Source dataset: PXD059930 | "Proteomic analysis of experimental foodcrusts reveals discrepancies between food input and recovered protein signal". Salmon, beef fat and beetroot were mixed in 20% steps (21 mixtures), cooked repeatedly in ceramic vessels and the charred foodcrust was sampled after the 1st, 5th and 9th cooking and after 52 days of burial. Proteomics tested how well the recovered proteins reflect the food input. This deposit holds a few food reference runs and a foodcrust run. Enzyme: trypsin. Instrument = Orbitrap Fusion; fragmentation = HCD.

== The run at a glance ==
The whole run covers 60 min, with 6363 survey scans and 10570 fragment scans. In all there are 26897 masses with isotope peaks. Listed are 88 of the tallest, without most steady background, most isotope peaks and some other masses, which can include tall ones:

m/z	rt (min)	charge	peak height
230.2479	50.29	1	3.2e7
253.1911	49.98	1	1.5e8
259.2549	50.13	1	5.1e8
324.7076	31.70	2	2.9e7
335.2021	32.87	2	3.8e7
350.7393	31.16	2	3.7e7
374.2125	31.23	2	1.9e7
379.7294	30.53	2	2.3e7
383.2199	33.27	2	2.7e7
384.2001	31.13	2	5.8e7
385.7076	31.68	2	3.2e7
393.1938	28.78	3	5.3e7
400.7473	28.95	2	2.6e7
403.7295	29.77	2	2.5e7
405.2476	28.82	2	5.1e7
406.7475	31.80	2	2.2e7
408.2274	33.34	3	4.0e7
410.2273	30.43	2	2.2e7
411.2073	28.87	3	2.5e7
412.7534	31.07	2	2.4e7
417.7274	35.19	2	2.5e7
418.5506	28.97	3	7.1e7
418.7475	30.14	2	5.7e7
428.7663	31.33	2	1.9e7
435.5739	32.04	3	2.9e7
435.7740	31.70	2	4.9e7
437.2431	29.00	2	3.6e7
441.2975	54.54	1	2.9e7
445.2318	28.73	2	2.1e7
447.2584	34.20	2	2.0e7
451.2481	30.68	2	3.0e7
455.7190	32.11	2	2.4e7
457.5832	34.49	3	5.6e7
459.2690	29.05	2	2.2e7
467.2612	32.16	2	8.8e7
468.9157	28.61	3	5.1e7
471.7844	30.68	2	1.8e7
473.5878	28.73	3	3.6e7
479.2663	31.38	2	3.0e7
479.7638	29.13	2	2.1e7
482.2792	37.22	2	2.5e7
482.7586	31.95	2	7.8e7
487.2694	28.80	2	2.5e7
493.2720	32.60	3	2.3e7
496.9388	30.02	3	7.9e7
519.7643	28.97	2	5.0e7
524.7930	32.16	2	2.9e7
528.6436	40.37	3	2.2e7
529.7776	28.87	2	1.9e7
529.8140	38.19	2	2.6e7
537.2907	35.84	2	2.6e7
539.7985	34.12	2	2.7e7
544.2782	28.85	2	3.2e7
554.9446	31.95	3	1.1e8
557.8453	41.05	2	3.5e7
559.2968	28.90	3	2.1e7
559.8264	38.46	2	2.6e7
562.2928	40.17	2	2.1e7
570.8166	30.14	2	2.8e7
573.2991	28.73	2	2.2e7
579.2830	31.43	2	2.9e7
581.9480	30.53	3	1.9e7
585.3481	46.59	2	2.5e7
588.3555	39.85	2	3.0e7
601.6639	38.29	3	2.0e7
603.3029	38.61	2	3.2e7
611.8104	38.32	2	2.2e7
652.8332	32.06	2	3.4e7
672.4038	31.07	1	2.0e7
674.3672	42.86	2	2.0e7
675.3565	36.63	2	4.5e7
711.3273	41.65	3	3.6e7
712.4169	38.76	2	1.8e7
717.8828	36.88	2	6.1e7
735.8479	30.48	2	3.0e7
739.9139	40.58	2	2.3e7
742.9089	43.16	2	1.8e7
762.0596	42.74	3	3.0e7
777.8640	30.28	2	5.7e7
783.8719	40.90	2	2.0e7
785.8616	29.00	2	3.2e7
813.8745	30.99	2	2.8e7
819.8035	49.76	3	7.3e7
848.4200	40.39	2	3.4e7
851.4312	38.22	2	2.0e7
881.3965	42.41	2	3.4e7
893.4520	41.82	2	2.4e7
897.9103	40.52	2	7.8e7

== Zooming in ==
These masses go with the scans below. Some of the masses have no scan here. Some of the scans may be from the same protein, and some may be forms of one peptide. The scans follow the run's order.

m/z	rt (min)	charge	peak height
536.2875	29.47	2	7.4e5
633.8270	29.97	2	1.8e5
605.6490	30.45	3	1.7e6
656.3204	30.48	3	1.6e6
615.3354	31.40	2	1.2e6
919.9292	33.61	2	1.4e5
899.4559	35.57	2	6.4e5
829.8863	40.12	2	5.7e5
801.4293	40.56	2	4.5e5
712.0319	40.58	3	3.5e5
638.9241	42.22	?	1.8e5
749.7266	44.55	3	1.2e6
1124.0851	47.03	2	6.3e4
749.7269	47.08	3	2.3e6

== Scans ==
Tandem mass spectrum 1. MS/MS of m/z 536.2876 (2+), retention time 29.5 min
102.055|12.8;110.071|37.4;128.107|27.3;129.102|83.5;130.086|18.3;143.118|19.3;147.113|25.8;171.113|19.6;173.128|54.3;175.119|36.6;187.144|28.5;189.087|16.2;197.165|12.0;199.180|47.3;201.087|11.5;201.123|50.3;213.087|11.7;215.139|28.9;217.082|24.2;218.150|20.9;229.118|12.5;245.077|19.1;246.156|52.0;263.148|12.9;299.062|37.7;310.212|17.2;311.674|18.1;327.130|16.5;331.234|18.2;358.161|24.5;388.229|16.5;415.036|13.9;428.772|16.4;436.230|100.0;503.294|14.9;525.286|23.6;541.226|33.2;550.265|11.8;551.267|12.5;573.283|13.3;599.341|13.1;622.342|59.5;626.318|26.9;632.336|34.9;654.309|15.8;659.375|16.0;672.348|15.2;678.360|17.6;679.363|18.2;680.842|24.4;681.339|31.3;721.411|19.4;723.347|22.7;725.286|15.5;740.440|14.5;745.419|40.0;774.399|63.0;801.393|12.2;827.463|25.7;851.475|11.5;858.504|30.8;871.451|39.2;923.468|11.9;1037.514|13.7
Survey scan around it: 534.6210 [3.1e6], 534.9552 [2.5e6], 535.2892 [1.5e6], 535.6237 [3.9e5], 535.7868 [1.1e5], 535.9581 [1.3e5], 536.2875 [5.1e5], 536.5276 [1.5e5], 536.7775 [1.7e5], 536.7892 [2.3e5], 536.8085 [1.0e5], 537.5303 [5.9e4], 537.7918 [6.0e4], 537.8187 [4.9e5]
First choice: VTPN[Deamidated]NVDIAK
Probability correct: 95%
Also possible: -
From: Proteasome subunit alpha type (BVRB_3g067650, A0A0J8E6N8)
What each peak is:
ion	m/z
y1-H2O	129.10
y1-NH3	130.09
y1	147.11
a2	173.13
b2	201.12
y2	218.15
PN[Deamidated]N internal	327.13
y3	331.23
y8++	436.23
PN[Deamidated]NVD internal	541.23
b6	626.32
PN[Deamidated]NVDI internal	654.31
y6	659.38
y7	774.40
y8	871.45

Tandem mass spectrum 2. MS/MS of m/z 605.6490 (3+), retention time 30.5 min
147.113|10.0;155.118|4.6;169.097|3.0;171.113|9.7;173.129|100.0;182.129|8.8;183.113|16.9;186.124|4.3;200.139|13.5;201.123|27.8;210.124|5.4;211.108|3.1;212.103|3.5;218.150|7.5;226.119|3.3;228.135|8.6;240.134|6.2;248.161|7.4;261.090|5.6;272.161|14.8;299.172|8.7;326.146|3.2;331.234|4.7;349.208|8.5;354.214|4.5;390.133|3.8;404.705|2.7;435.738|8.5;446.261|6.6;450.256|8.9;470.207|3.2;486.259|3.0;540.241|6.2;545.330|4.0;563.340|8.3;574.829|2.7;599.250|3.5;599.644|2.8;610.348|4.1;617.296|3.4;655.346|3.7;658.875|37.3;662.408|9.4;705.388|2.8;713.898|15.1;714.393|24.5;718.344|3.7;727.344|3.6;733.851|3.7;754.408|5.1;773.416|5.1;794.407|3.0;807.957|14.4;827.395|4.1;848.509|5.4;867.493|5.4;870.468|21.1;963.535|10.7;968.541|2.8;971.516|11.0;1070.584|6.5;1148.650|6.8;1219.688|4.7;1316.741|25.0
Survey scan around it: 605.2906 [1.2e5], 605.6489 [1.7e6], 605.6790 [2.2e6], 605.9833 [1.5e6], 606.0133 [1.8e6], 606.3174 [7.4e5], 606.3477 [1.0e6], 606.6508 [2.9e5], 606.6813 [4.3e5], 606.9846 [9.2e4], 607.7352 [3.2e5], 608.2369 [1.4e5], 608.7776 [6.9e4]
Against scan 1, the neutral mass is about 743.36 Da heavier. Shared peaks include that scan's y1, y2 and y3.
First choice: QVMEEKVTPNNVDIAK
Probability correct: 99%
Also possible: -
From: Proteasome subunit alpha type (BVRB_3g067650, A0A0J8E6N8)
What each peak is:
ion	m/z
y1	147.11
a2	200.14
y2-NH3	201.12
b2-H2O	210.12
b2-NH3	211.11
y2	218.15
b2	228.14
PNN internal	326.15
y3	331.23
MEE internal	390.13
y8++	435.74
y4	446.26
b4-H2O	470.21
y9++	486.26
PNNVD internal	540.24
y5	545.33
b5-H2O	599.25
precursor-H2O+++	599.64
b6-H2O	727.34
b13-H2O++	733.85
y7	773.42
y14++	794.41
b7-NH3	827.40
y8	870.47
y9	971.52
y10	1070.58

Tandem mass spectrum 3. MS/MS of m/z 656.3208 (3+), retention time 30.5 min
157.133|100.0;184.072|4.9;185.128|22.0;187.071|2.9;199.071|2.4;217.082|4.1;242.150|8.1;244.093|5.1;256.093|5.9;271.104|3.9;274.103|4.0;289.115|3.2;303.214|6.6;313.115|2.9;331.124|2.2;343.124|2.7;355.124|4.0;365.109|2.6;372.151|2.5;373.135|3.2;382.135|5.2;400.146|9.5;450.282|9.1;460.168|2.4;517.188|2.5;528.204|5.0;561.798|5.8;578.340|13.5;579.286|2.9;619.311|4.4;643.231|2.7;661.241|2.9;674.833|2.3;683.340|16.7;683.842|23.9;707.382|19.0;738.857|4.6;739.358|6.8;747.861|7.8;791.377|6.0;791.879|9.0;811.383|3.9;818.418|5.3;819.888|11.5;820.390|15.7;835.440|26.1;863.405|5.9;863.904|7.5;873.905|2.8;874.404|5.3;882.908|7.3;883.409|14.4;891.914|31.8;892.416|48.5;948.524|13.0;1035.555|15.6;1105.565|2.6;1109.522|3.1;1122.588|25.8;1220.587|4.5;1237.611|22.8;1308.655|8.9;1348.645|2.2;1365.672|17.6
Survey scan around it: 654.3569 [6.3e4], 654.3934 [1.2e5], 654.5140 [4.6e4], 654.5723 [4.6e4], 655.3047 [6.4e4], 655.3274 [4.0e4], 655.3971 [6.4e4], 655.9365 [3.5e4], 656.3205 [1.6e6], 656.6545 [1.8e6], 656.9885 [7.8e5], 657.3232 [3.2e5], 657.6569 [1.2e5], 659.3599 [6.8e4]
First choice: AIGSGSEGADSSLQEQFRK
Probability correct: 99%
Also possible: -
From: Proteasome subunit alpha type (BVRB_3g067650, A0A0J8E6N8)
What each peak is:
ion	m/z
a2	157.13
b2	185.13
EG internal	187.07
SE-H2O internal	199.07
SE internal	217.08
b3	242.15
GAD internal	244.09
GSE-H2O internal	256.09
GSE internal	274.10
GSGS internal	289.12
y2	303.21
GSEG internal	331.12
EGAD internal	373.14
y3	450.28
y9++	561.80
y4	578.34
y10++	619.31
y12-NH3++	674.83
y12++	683.34
y12++ M+1	683.84
y5	707.38
y13-H2O++	738.86
y13-H2O++ M+1	739.36
y13++	747.86
y14++	791.38
y14++ M+1	791.88
y6-NH3	818.42
y15++	819.89
y15++ M+1	820.39
y6	835.44
y16++	863.41
y16++ M+1	863.90
y17-H2O++	882.91
y17-NH3++	883.41
y17++	891.91
y17++ M+1	892.42
y7	948.52
y8	1035.56
y9-NH3	1105.57
y9	1122.59
y10-NH3	1220.59
y10	1237.61
y11	1308.66
y12-NH3	1348.65
y12	1365.67

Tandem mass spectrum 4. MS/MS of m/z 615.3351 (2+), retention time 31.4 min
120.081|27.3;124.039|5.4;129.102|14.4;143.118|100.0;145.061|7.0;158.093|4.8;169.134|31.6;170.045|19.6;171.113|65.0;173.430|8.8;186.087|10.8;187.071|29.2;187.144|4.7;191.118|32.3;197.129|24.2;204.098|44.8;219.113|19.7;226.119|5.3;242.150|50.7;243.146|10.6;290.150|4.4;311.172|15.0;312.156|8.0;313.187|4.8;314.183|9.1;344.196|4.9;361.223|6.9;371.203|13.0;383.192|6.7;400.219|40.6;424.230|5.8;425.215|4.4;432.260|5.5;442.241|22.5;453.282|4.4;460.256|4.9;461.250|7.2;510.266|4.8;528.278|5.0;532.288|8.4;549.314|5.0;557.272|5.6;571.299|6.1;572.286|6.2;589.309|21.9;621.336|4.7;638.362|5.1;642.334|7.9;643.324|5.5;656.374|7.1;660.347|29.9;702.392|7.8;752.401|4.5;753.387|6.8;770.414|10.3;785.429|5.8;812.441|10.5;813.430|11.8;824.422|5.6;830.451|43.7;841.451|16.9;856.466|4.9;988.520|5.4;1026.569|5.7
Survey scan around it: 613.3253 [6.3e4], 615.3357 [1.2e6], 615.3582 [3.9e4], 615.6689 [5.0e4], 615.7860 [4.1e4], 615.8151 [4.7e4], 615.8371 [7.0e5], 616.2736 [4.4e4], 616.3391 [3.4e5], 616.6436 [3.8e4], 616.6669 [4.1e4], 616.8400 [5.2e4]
First choice: GIAFANKQPVNA
Probability correct: 99%
Also possible: -
From: malate dehydrogenase (BVRB_5g124340, A0A0J8B8V5)
What each peak is:
ion	m/z
imm F	120.08
a2	143.12
PV-CO internal	169.13
b2	171.11
y2-H2O	186.09
y2-NH3	187.07
AF-CO internal	191.12
PV internal	197.13
y2	204.10
AF internal	219.11
QP internal	226.12
b3	242.15
NK internal	243.15
AFA internal	290.15
PVN internal	311.17
ANK internal	314.18
b4-H2O	371.20
y4-NH3	383.19
y4	400.22
a5	432.26
b5-H2O	442.24
KQPV internal	453.28
b5	460.26
FANK internal	461.25
y5	528.28
b6-NH3	557.27
y6	656.37
b7	702.39
y7-NH3	753.39
y7	770.41
b8-H2O	812.44
b8-NH3	813.43
y8-NH3	824.42
b8	830.45
y8	841.45
y9	988.52
b10	1026.57

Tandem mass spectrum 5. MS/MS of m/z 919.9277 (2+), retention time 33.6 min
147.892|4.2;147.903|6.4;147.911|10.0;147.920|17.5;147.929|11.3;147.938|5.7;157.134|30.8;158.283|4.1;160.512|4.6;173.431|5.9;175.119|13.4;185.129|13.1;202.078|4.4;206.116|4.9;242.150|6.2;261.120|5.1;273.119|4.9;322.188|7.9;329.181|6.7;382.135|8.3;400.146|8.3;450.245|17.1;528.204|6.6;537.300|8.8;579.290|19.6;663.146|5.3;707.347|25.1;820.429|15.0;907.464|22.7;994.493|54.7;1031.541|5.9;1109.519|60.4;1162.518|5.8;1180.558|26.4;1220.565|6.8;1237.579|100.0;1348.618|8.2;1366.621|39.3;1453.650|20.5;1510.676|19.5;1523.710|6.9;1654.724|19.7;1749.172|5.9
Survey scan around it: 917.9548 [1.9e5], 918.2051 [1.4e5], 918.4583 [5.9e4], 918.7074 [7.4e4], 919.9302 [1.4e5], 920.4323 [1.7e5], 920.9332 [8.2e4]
Relative to scan 3, this peptide measures about 128.10 Da lighter. Recurring here: scan 3's b2 and b3. Moved by the same mass: that scan's y2 to 175.12 (y1 here), y3 to 322.19 (y2 here), y4 to 450.25 (y3 here), y5 to 579.29 (y4 here), y6 to 707.35 (y5 here).
First choice: AIGSGSEGADSSLQEQFR
Probability correct: 99%
Also possible: -
From: Proteasome subunit alpha type (BVRB_3g067650, A0A0J8E6N8)
What each peak is:
ion	m/z
a2	157.13
y1	175.12
b2	185.13
b3	242.15
y2	322.19
b4	329.18
y3	450.25
y4	579.29
y5	707.35
y6	820.43
y7	907.46
y8	994.49
y9	1109.52
y10	1180.56
y11	1237.58
y12-H2O	1348.62
y12	1366.62
y13	1453.65
y14	1510.68
y16	1654.72

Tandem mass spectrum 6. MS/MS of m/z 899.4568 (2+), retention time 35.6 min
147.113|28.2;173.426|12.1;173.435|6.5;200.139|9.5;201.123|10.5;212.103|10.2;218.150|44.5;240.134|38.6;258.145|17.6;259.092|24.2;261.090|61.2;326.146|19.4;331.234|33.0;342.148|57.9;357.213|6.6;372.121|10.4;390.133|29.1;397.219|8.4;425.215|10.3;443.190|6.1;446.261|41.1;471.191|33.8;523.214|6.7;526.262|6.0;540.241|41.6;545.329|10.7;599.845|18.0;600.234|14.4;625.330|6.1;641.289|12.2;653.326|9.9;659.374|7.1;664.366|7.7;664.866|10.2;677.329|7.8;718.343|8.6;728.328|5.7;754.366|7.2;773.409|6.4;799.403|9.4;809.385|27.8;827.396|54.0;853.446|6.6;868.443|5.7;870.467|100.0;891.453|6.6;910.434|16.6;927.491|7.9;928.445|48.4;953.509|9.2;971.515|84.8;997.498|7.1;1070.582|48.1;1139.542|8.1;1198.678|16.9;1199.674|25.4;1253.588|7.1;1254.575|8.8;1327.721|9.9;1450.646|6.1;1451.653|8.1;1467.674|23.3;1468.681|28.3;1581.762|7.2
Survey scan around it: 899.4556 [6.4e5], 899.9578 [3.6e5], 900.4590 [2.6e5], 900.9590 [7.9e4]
Against scan 2, the neutral mass is about 17.03 Da lighter. Shared peaks include that scan's y2, y3, y4, y5, y7, y8, y9 and y10.
First choice: [Gln->pyro-Glu]-QVMEEKVTPNNVDIAK
Probability correct: 99%
Also possible: -
From: Proteasome subunit alpha type (BVRB_3g067650, A0A0J8E6N8)
What each peak is:
ion	m/z
y1	147.11
y2-H2O	200.14
y2-NH3	201.12
PN internal	212.10
y2	218.15
EK-H2O internal	240.13
EK internal	258.15
EE internal	259.09
ME internal	261.09
PNN internal	326.15
y3	331.23
b3	342.15
EKV internal	357.21
MEE-H2O internal	372.12
MEE internal	390.13
PNNV internal	425.22
NNVD internal	443.19
y4	446.26
b4	471.19
PNNVD internal	540.24
y5	545.33
y11++	599.85
b5	600.23
PNNVDI internal	653.33
y6	659.37
y12++	664.37
y12++ M+1	664.87
b6	728.33
y7	773.41
a7	799.40
b7-H2O	809.39
b7	827.40
y8-NH3	853.45
y8	870.47
b8-H2O	910.43
b8	928.45
y9-H2O	953.51
y9	971.52
y10	1070.58
b10	1139.54
y11	1198.68
b11	1253.59
y12	1327.72
b13-NH3	1450.65
b13-NH3 M+1	1451.65
b13	1467.67
b13 M+1	1468.68

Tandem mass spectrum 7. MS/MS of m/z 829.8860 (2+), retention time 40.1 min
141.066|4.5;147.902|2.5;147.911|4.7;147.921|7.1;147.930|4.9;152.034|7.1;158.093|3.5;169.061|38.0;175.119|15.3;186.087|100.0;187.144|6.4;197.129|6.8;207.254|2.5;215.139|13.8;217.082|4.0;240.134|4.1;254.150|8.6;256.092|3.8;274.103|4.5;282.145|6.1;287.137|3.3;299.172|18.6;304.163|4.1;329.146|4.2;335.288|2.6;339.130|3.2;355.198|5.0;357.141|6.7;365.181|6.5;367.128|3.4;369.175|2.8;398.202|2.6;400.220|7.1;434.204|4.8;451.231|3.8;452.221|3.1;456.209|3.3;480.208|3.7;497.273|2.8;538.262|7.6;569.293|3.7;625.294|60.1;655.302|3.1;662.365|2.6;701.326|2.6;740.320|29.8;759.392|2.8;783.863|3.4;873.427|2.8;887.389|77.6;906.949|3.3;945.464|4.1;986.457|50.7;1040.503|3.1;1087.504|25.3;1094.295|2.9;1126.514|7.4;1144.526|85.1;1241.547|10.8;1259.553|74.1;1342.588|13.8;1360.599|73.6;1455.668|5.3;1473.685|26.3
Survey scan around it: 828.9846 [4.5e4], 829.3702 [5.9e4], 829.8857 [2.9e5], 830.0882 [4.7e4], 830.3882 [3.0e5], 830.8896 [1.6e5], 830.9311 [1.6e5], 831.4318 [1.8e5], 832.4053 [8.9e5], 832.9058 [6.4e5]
First choice: GQLTDGTVFDSSFER
Probability correct: 99%
Also possible: -
From: peptidylprolyl isomerase (BVRB_7g168190, A0A0J8ER90)
What each peak is:
ion	m/z
a2	158.09
b2-NH3	169.06
y1	175.12
b2	186.09
LT-CO internal	187.14
LT-H2O internal	197.13
LT internal	215.14
TD internal	217.08
TDG-H2O internal	256.09
TDG internal	274.10
b3-NH3	282.15
y2-NH3	287.14
b3	299.17
y2	304.16
b4	400.22
y3-NH3	434.20
y3	451.23
y4	538.26
y5	625.29
b7-H2O	655.30
y6	740.32
y7	887.39
y8	986.46
y9	1087.50
y10-H2O	1126.51
y10	1144.53
y11-H2O	1241.55
y11	1259.55
y12-H2O	1342.59
y12	1360.60
y13-H2O	1455.67
y13	1473.69

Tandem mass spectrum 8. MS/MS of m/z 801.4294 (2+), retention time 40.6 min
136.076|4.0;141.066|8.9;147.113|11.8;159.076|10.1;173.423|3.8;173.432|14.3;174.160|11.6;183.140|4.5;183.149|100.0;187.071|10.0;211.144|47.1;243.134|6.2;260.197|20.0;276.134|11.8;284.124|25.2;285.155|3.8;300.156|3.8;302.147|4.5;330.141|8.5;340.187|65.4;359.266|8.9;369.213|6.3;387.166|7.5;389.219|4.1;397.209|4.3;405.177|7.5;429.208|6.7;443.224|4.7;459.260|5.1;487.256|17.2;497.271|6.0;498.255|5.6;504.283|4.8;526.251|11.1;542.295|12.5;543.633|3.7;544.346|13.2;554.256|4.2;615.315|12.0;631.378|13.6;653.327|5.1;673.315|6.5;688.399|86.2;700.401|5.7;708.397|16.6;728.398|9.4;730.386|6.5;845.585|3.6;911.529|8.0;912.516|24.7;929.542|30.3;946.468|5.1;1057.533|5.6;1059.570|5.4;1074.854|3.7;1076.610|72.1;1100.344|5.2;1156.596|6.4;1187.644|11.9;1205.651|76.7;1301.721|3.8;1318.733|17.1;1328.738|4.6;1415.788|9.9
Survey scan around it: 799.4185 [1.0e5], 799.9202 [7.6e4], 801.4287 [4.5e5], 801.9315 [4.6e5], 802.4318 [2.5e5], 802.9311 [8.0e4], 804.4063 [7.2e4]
First choice: GEPIEFQLGSGQVIK
Probability correct: 99%
Also possible: -
From: peptidylprolyl isomerase (BVRB_7g168190, A0A0J8ER90)
What each peak is:
ion	m/z
y1	147.11
a2	159.08
PI-CO internal	183.15
b2	187.07
PI internal	211.14
IE internal	243.13
y2	260.20
FQ internal	276.13
b3	284.12
GQV internal	285.16
GSGQ internal	330.14
EPI internal	340.19
y3	359.27
a4	369.21
EFQ-H2O internal	387.17
FQL internal	389.22
b4	397.21
EFQ internal	405.18
PIEF internal	487.26
a5	498.26
b5	526.25
y5	544.35
PIEFQ internal	615.32
y6	631.38
b6	673.32
y7	688.40
y13++	708.40
PIEFQL internal	728.40
y9-H2O	911.53
y9-NH3	912.52
y9	929.54
y10	1076.61
y11-H2O	1187.64
y11	1205.65
y12-NH3	1301.72
y12	1318.73
y13	1415.79

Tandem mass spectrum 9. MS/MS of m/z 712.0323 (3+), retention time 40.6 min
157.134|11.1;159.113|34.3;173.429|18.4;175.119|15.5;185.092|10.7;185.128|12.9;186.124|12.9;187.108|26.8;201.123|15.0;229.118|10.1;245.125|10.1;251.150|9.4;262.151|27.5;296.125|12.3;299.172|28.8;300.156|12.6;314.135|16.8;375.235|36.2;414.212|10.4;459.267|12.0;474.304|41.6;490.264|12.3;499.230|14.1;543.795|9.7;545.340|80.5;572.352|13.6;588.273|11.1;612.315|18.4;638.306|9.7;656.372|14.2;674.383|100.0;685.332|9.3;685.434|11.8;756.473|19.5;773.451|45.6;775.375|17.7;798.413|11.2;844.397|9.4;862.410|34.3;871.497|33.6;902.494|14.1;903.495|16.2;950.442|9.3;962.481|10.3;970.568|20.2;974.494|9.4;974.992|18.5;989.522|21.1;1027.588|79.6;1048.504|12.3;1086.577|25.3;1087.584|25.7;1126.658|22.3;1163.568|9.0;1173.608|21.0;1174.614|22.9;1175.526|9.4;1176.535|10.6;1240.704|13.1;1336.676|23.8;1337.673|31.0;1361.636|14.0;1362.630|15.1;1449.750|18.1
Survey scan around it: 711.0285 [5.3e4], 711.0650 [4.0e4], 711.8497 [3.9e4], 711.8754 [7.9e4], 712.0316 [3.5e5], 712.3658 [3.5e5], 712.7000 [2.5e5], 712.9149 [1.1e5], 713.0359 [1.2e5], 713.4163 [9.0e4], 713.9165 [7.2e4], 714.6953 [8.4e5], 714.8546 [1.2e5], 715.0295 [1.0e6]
First choice: VSPTYHLYSPSEVEAVISR
Probability correct: 99%
Also possible: -
From: Proteasome subunit alpha type (BVRB_3g067650, A0A0J8E6N8)
What each peak is:
ion	m/z
a2	159.11
y1	175.12
SP internal	185.09
b2	187.11
IS internal	201.12
EV internal	229.12
y2-NH3	245.13
HL internal	251.15
y2	262.15
PSE-H2O internal	296.13
VEA internal	300.16
PSE internal	314.14
y3	375.24
YHL internal	414.21
y4	474.30
PTYH internal	499.23
y10++	543.80
y5	545.34
PTYHL internal	612.32
y6-H2O	656.37
y6	674.38
b6	685.33
y7	773.45
PTYHLY internal	775.38
b7	798.41
y8	902.49
y8 M+1	903.50
y17++	974.49
y17++ M+1	974.99
y9	989.52
b9	1048.50
y10	1086.58
y10 M+1	1087.58
y11	1173.61
y11 M+1	1174.61
y12	1336.68
y12 M+1	1337.67
b12	1361.64
b12 M+1	1362.63
y13	1449.75

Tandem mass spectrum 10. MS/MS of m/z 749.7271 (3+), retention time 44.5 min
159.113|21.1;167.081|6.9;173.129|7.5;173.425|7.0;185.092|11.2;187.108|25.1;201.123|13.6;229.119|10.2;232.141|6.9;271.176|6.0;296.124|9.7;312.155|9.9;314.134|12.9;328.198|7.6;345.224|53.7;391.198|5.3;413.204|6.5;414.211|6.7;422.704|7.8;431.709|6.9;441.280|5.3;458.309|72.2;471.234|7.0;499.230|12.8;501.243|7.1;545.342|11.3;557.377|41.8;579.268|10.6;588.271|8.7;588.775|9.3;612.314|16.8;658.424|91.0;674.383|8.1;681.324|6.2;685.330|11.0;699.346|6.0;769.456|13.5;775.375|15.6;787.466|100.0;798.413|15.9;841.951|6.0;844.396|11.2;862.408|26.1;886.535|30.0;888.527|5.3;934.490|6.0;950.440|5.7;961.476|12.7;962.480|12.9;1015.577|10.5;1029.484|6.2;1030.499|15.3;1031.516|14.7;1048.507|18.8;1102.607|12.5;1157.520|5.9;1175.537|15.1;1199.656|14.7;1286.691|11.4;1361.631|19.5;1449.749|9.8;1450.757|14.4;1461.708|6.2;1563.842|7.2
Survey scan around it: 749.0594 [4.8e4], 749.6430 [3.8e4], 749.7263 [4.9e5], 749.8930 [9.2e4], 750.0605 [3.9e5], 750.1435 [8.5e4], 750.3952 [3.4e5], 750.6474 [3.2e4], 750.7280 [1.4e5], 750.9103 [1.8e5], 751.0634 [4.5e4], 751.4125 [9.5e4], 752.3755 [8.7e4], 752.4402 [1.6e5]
Relative to scan 9, the neutral mass is about 113.08 Da heavier. Recurring here: that scan's b2, b6, b7, b9 and b12. Shifted by that mass: scan 9's y5 to 658.42 (y6 here), y6 to 787.47 (y7 here), y7 to 886.54 (y8 here), y8 to 1015.58 (y9 here), y9 to 1102.61 (y10 here).
First choice: VSPTYHLYSPSEVEAVISRL
Probability correct: 99%
Also possible: -
From: Proteasome subunit alpha type (BVRB_3g067650, A0A0J8E6N8)
What each peak is:
ion	m/z
a2	159.11
SP-H2O internal	167.08
IS-CO internal	173.13
SP internal	185.09
b2	187.11
IS internal	201.12
EV internal	229.12
y2-NH3	271.18
PSE-H2O internal	296.12
PSE internal	314.13
PSEV internal	413.20
YHL internal	414.21
PTYH internal	499.23
HLYS internal	501.24
PTYHL internal	612.31
y6	658.42
b12++	681.32
b6	685.33
y7-H2O	769.46
PTYHLY internal	775.38
y7	787.47
b7	798.41
y8	886.54
b8	961.48
b8 M+1	962.48
y9	1015.58
b9-H2O	1030.50
b9	1048.51
y10	1102.61
y11	1199.66
y12	1286.69
b12	1361.63
y13	1449.75
y13 M+1	1450.76

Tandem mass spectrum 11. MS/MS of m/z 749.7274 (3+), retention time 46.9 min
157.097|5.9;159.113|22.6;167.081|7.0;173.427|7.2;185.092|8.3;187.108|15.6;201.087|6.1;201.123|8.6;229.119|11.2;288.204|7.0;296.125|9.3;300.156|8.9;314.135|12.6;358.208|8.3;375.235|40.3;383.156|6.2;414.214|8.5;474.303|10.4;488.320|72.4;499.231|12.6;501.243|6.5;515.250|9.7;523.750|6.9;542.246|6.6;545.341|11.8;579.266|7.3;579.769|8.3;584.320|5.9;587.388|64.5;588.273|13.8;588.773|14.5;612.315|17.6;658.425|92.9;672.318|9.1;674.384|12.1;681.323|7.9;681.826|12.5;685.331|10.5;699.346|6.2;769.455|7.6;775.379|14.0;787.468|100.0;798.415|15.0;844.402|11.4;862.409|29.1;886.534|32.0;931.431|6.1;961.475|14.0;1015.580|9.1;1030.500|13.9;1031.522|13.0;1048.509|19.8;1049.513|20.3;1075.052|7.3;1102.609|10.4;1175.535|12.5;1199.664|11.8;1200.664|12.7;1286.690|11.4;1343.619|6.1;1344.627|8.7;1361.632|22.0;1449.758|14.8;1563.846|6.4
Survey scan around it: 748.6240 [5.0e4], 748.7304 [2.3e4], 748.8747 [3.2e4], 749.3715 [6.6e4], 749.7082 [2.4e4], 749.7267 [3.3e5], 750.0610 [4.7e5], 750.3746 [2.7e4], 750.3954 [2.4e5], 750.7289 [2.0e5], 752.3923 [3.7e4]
Same precursor as scan 10, but 2 min later. Recurring here: that scan's y6, y7, y8, y9, y10, y11, y12 and y13.
First choice: VSPTYHLYSPSEVEAVISRL
Probability correct: 99%
Also possible: -
From: Proteasome subunit alpha type (BVRB_3g067650, A0A0J8E6N8)
What each peak is:
ion	m/z
SP-CO internal	157.10
a2	159.11
SP-H2O internal	167.08
SP internal	185.09
b2	187.11
EA internal	201.09
IS internal	201.12
EV internal	229.12
y2	288.20
PSE-H2O internal	296.13
VEA internal	300.16
PSE internal	314.14
y3-NH3	358.21
y3	375.24
YHL internal	414.21
y4	488.32
PTYH internal	499.23
HLYS internal	501.24
PSEVE internal	542.25
y5	587.39
PTYHL internal	612.32
y6	658.43
b12-H2O++	672.32
b12++	681.32
b12++ M+1	681.83
b6	685.33
y7-H2O	769.46
PTYHLY internal	775.38
y7	787.47
b7	798.42
y8	886.53
b8	961.48
y9	1015.58
b9-H2O	1030.50
b9	1048.51
b9 M+1	1049.51
y10	1102.61
y11	1199.66
y11 M+1	1200.66
y12	1286.69
b12-H2O	1343.62
b12-H2O M+1	1344.63
b12	1361.63
y13	1449.76

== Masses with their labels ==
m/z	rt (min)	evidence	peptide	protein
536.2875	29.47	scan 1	VTPN[Deamidated]NVDIAK	Proteasome subunit alpha type (A0A0J8E6N8)
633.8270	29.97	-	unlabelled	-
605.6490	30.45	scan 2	QVMEEKVTPNNVDIAK	Proteasome subunit alpha type (A0A0J8E6N8)
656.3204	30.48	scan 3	AIGSGSEGADSSLQEQFRK	Proteasome subunit alpha type (A0A0J8E6N8)
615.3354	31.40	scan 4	GIAFANKQPVNA	malate dehydrogenase (A0A0J8B8V5)
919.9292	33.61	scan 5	AIGSGSEGADSSLQEQFR	Proteasome subunit alpha type (A0A0J8E6N8)
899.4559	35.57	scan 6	[Gln->pyro-Glu]-QVMEEKVTPNNVDIAK	Proteasome subunit alpha type (A0A0J8E6N8)
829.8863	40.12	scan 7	GQLTDGTVFDSSFER	peptidylprolyl isomerase (A0A0J8ER90)
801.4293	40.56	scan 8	GEPIEFQLGSGQVIK	peptidylprolyl isomerase (A0A0J8ER90)
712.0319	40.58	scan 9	VSPTYHLYSPSEVEAVISR	Proteasome subunit alpha type (A0A0J8E6N8)
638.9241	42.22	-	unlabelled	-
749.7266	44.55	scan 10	VSPTYHLYSPSEVEAVISRL	Proteasome subunit alpha type (A0A0J8E6N8)
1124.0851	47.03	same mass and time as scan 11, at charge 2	VSPTYHLYSPSEVEAVISRL	Proteasome subunit alpha type (A0A0J8E6N8)
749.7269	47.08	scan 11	VSPTYHLYSPSEVEAVISRL	Proteasome subunit alpha type (A0A0J8E6N8)

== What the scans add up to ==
- Scans 1, 2, 3, 5, 6, 9, 10 and 11: 6 peptides of Proteasome subunit alpha type (BVRB_3g067650, A0A0J8E6N8). These scans cover residues 167-185 and 202-237 of its 237 residues.
- Scans 7 and 8: 2 peptides of peptidylprolyl isomerase (BVRB_7g168190, A0A0J8ER90). These scans cover residues 55-84 of its 153 residues.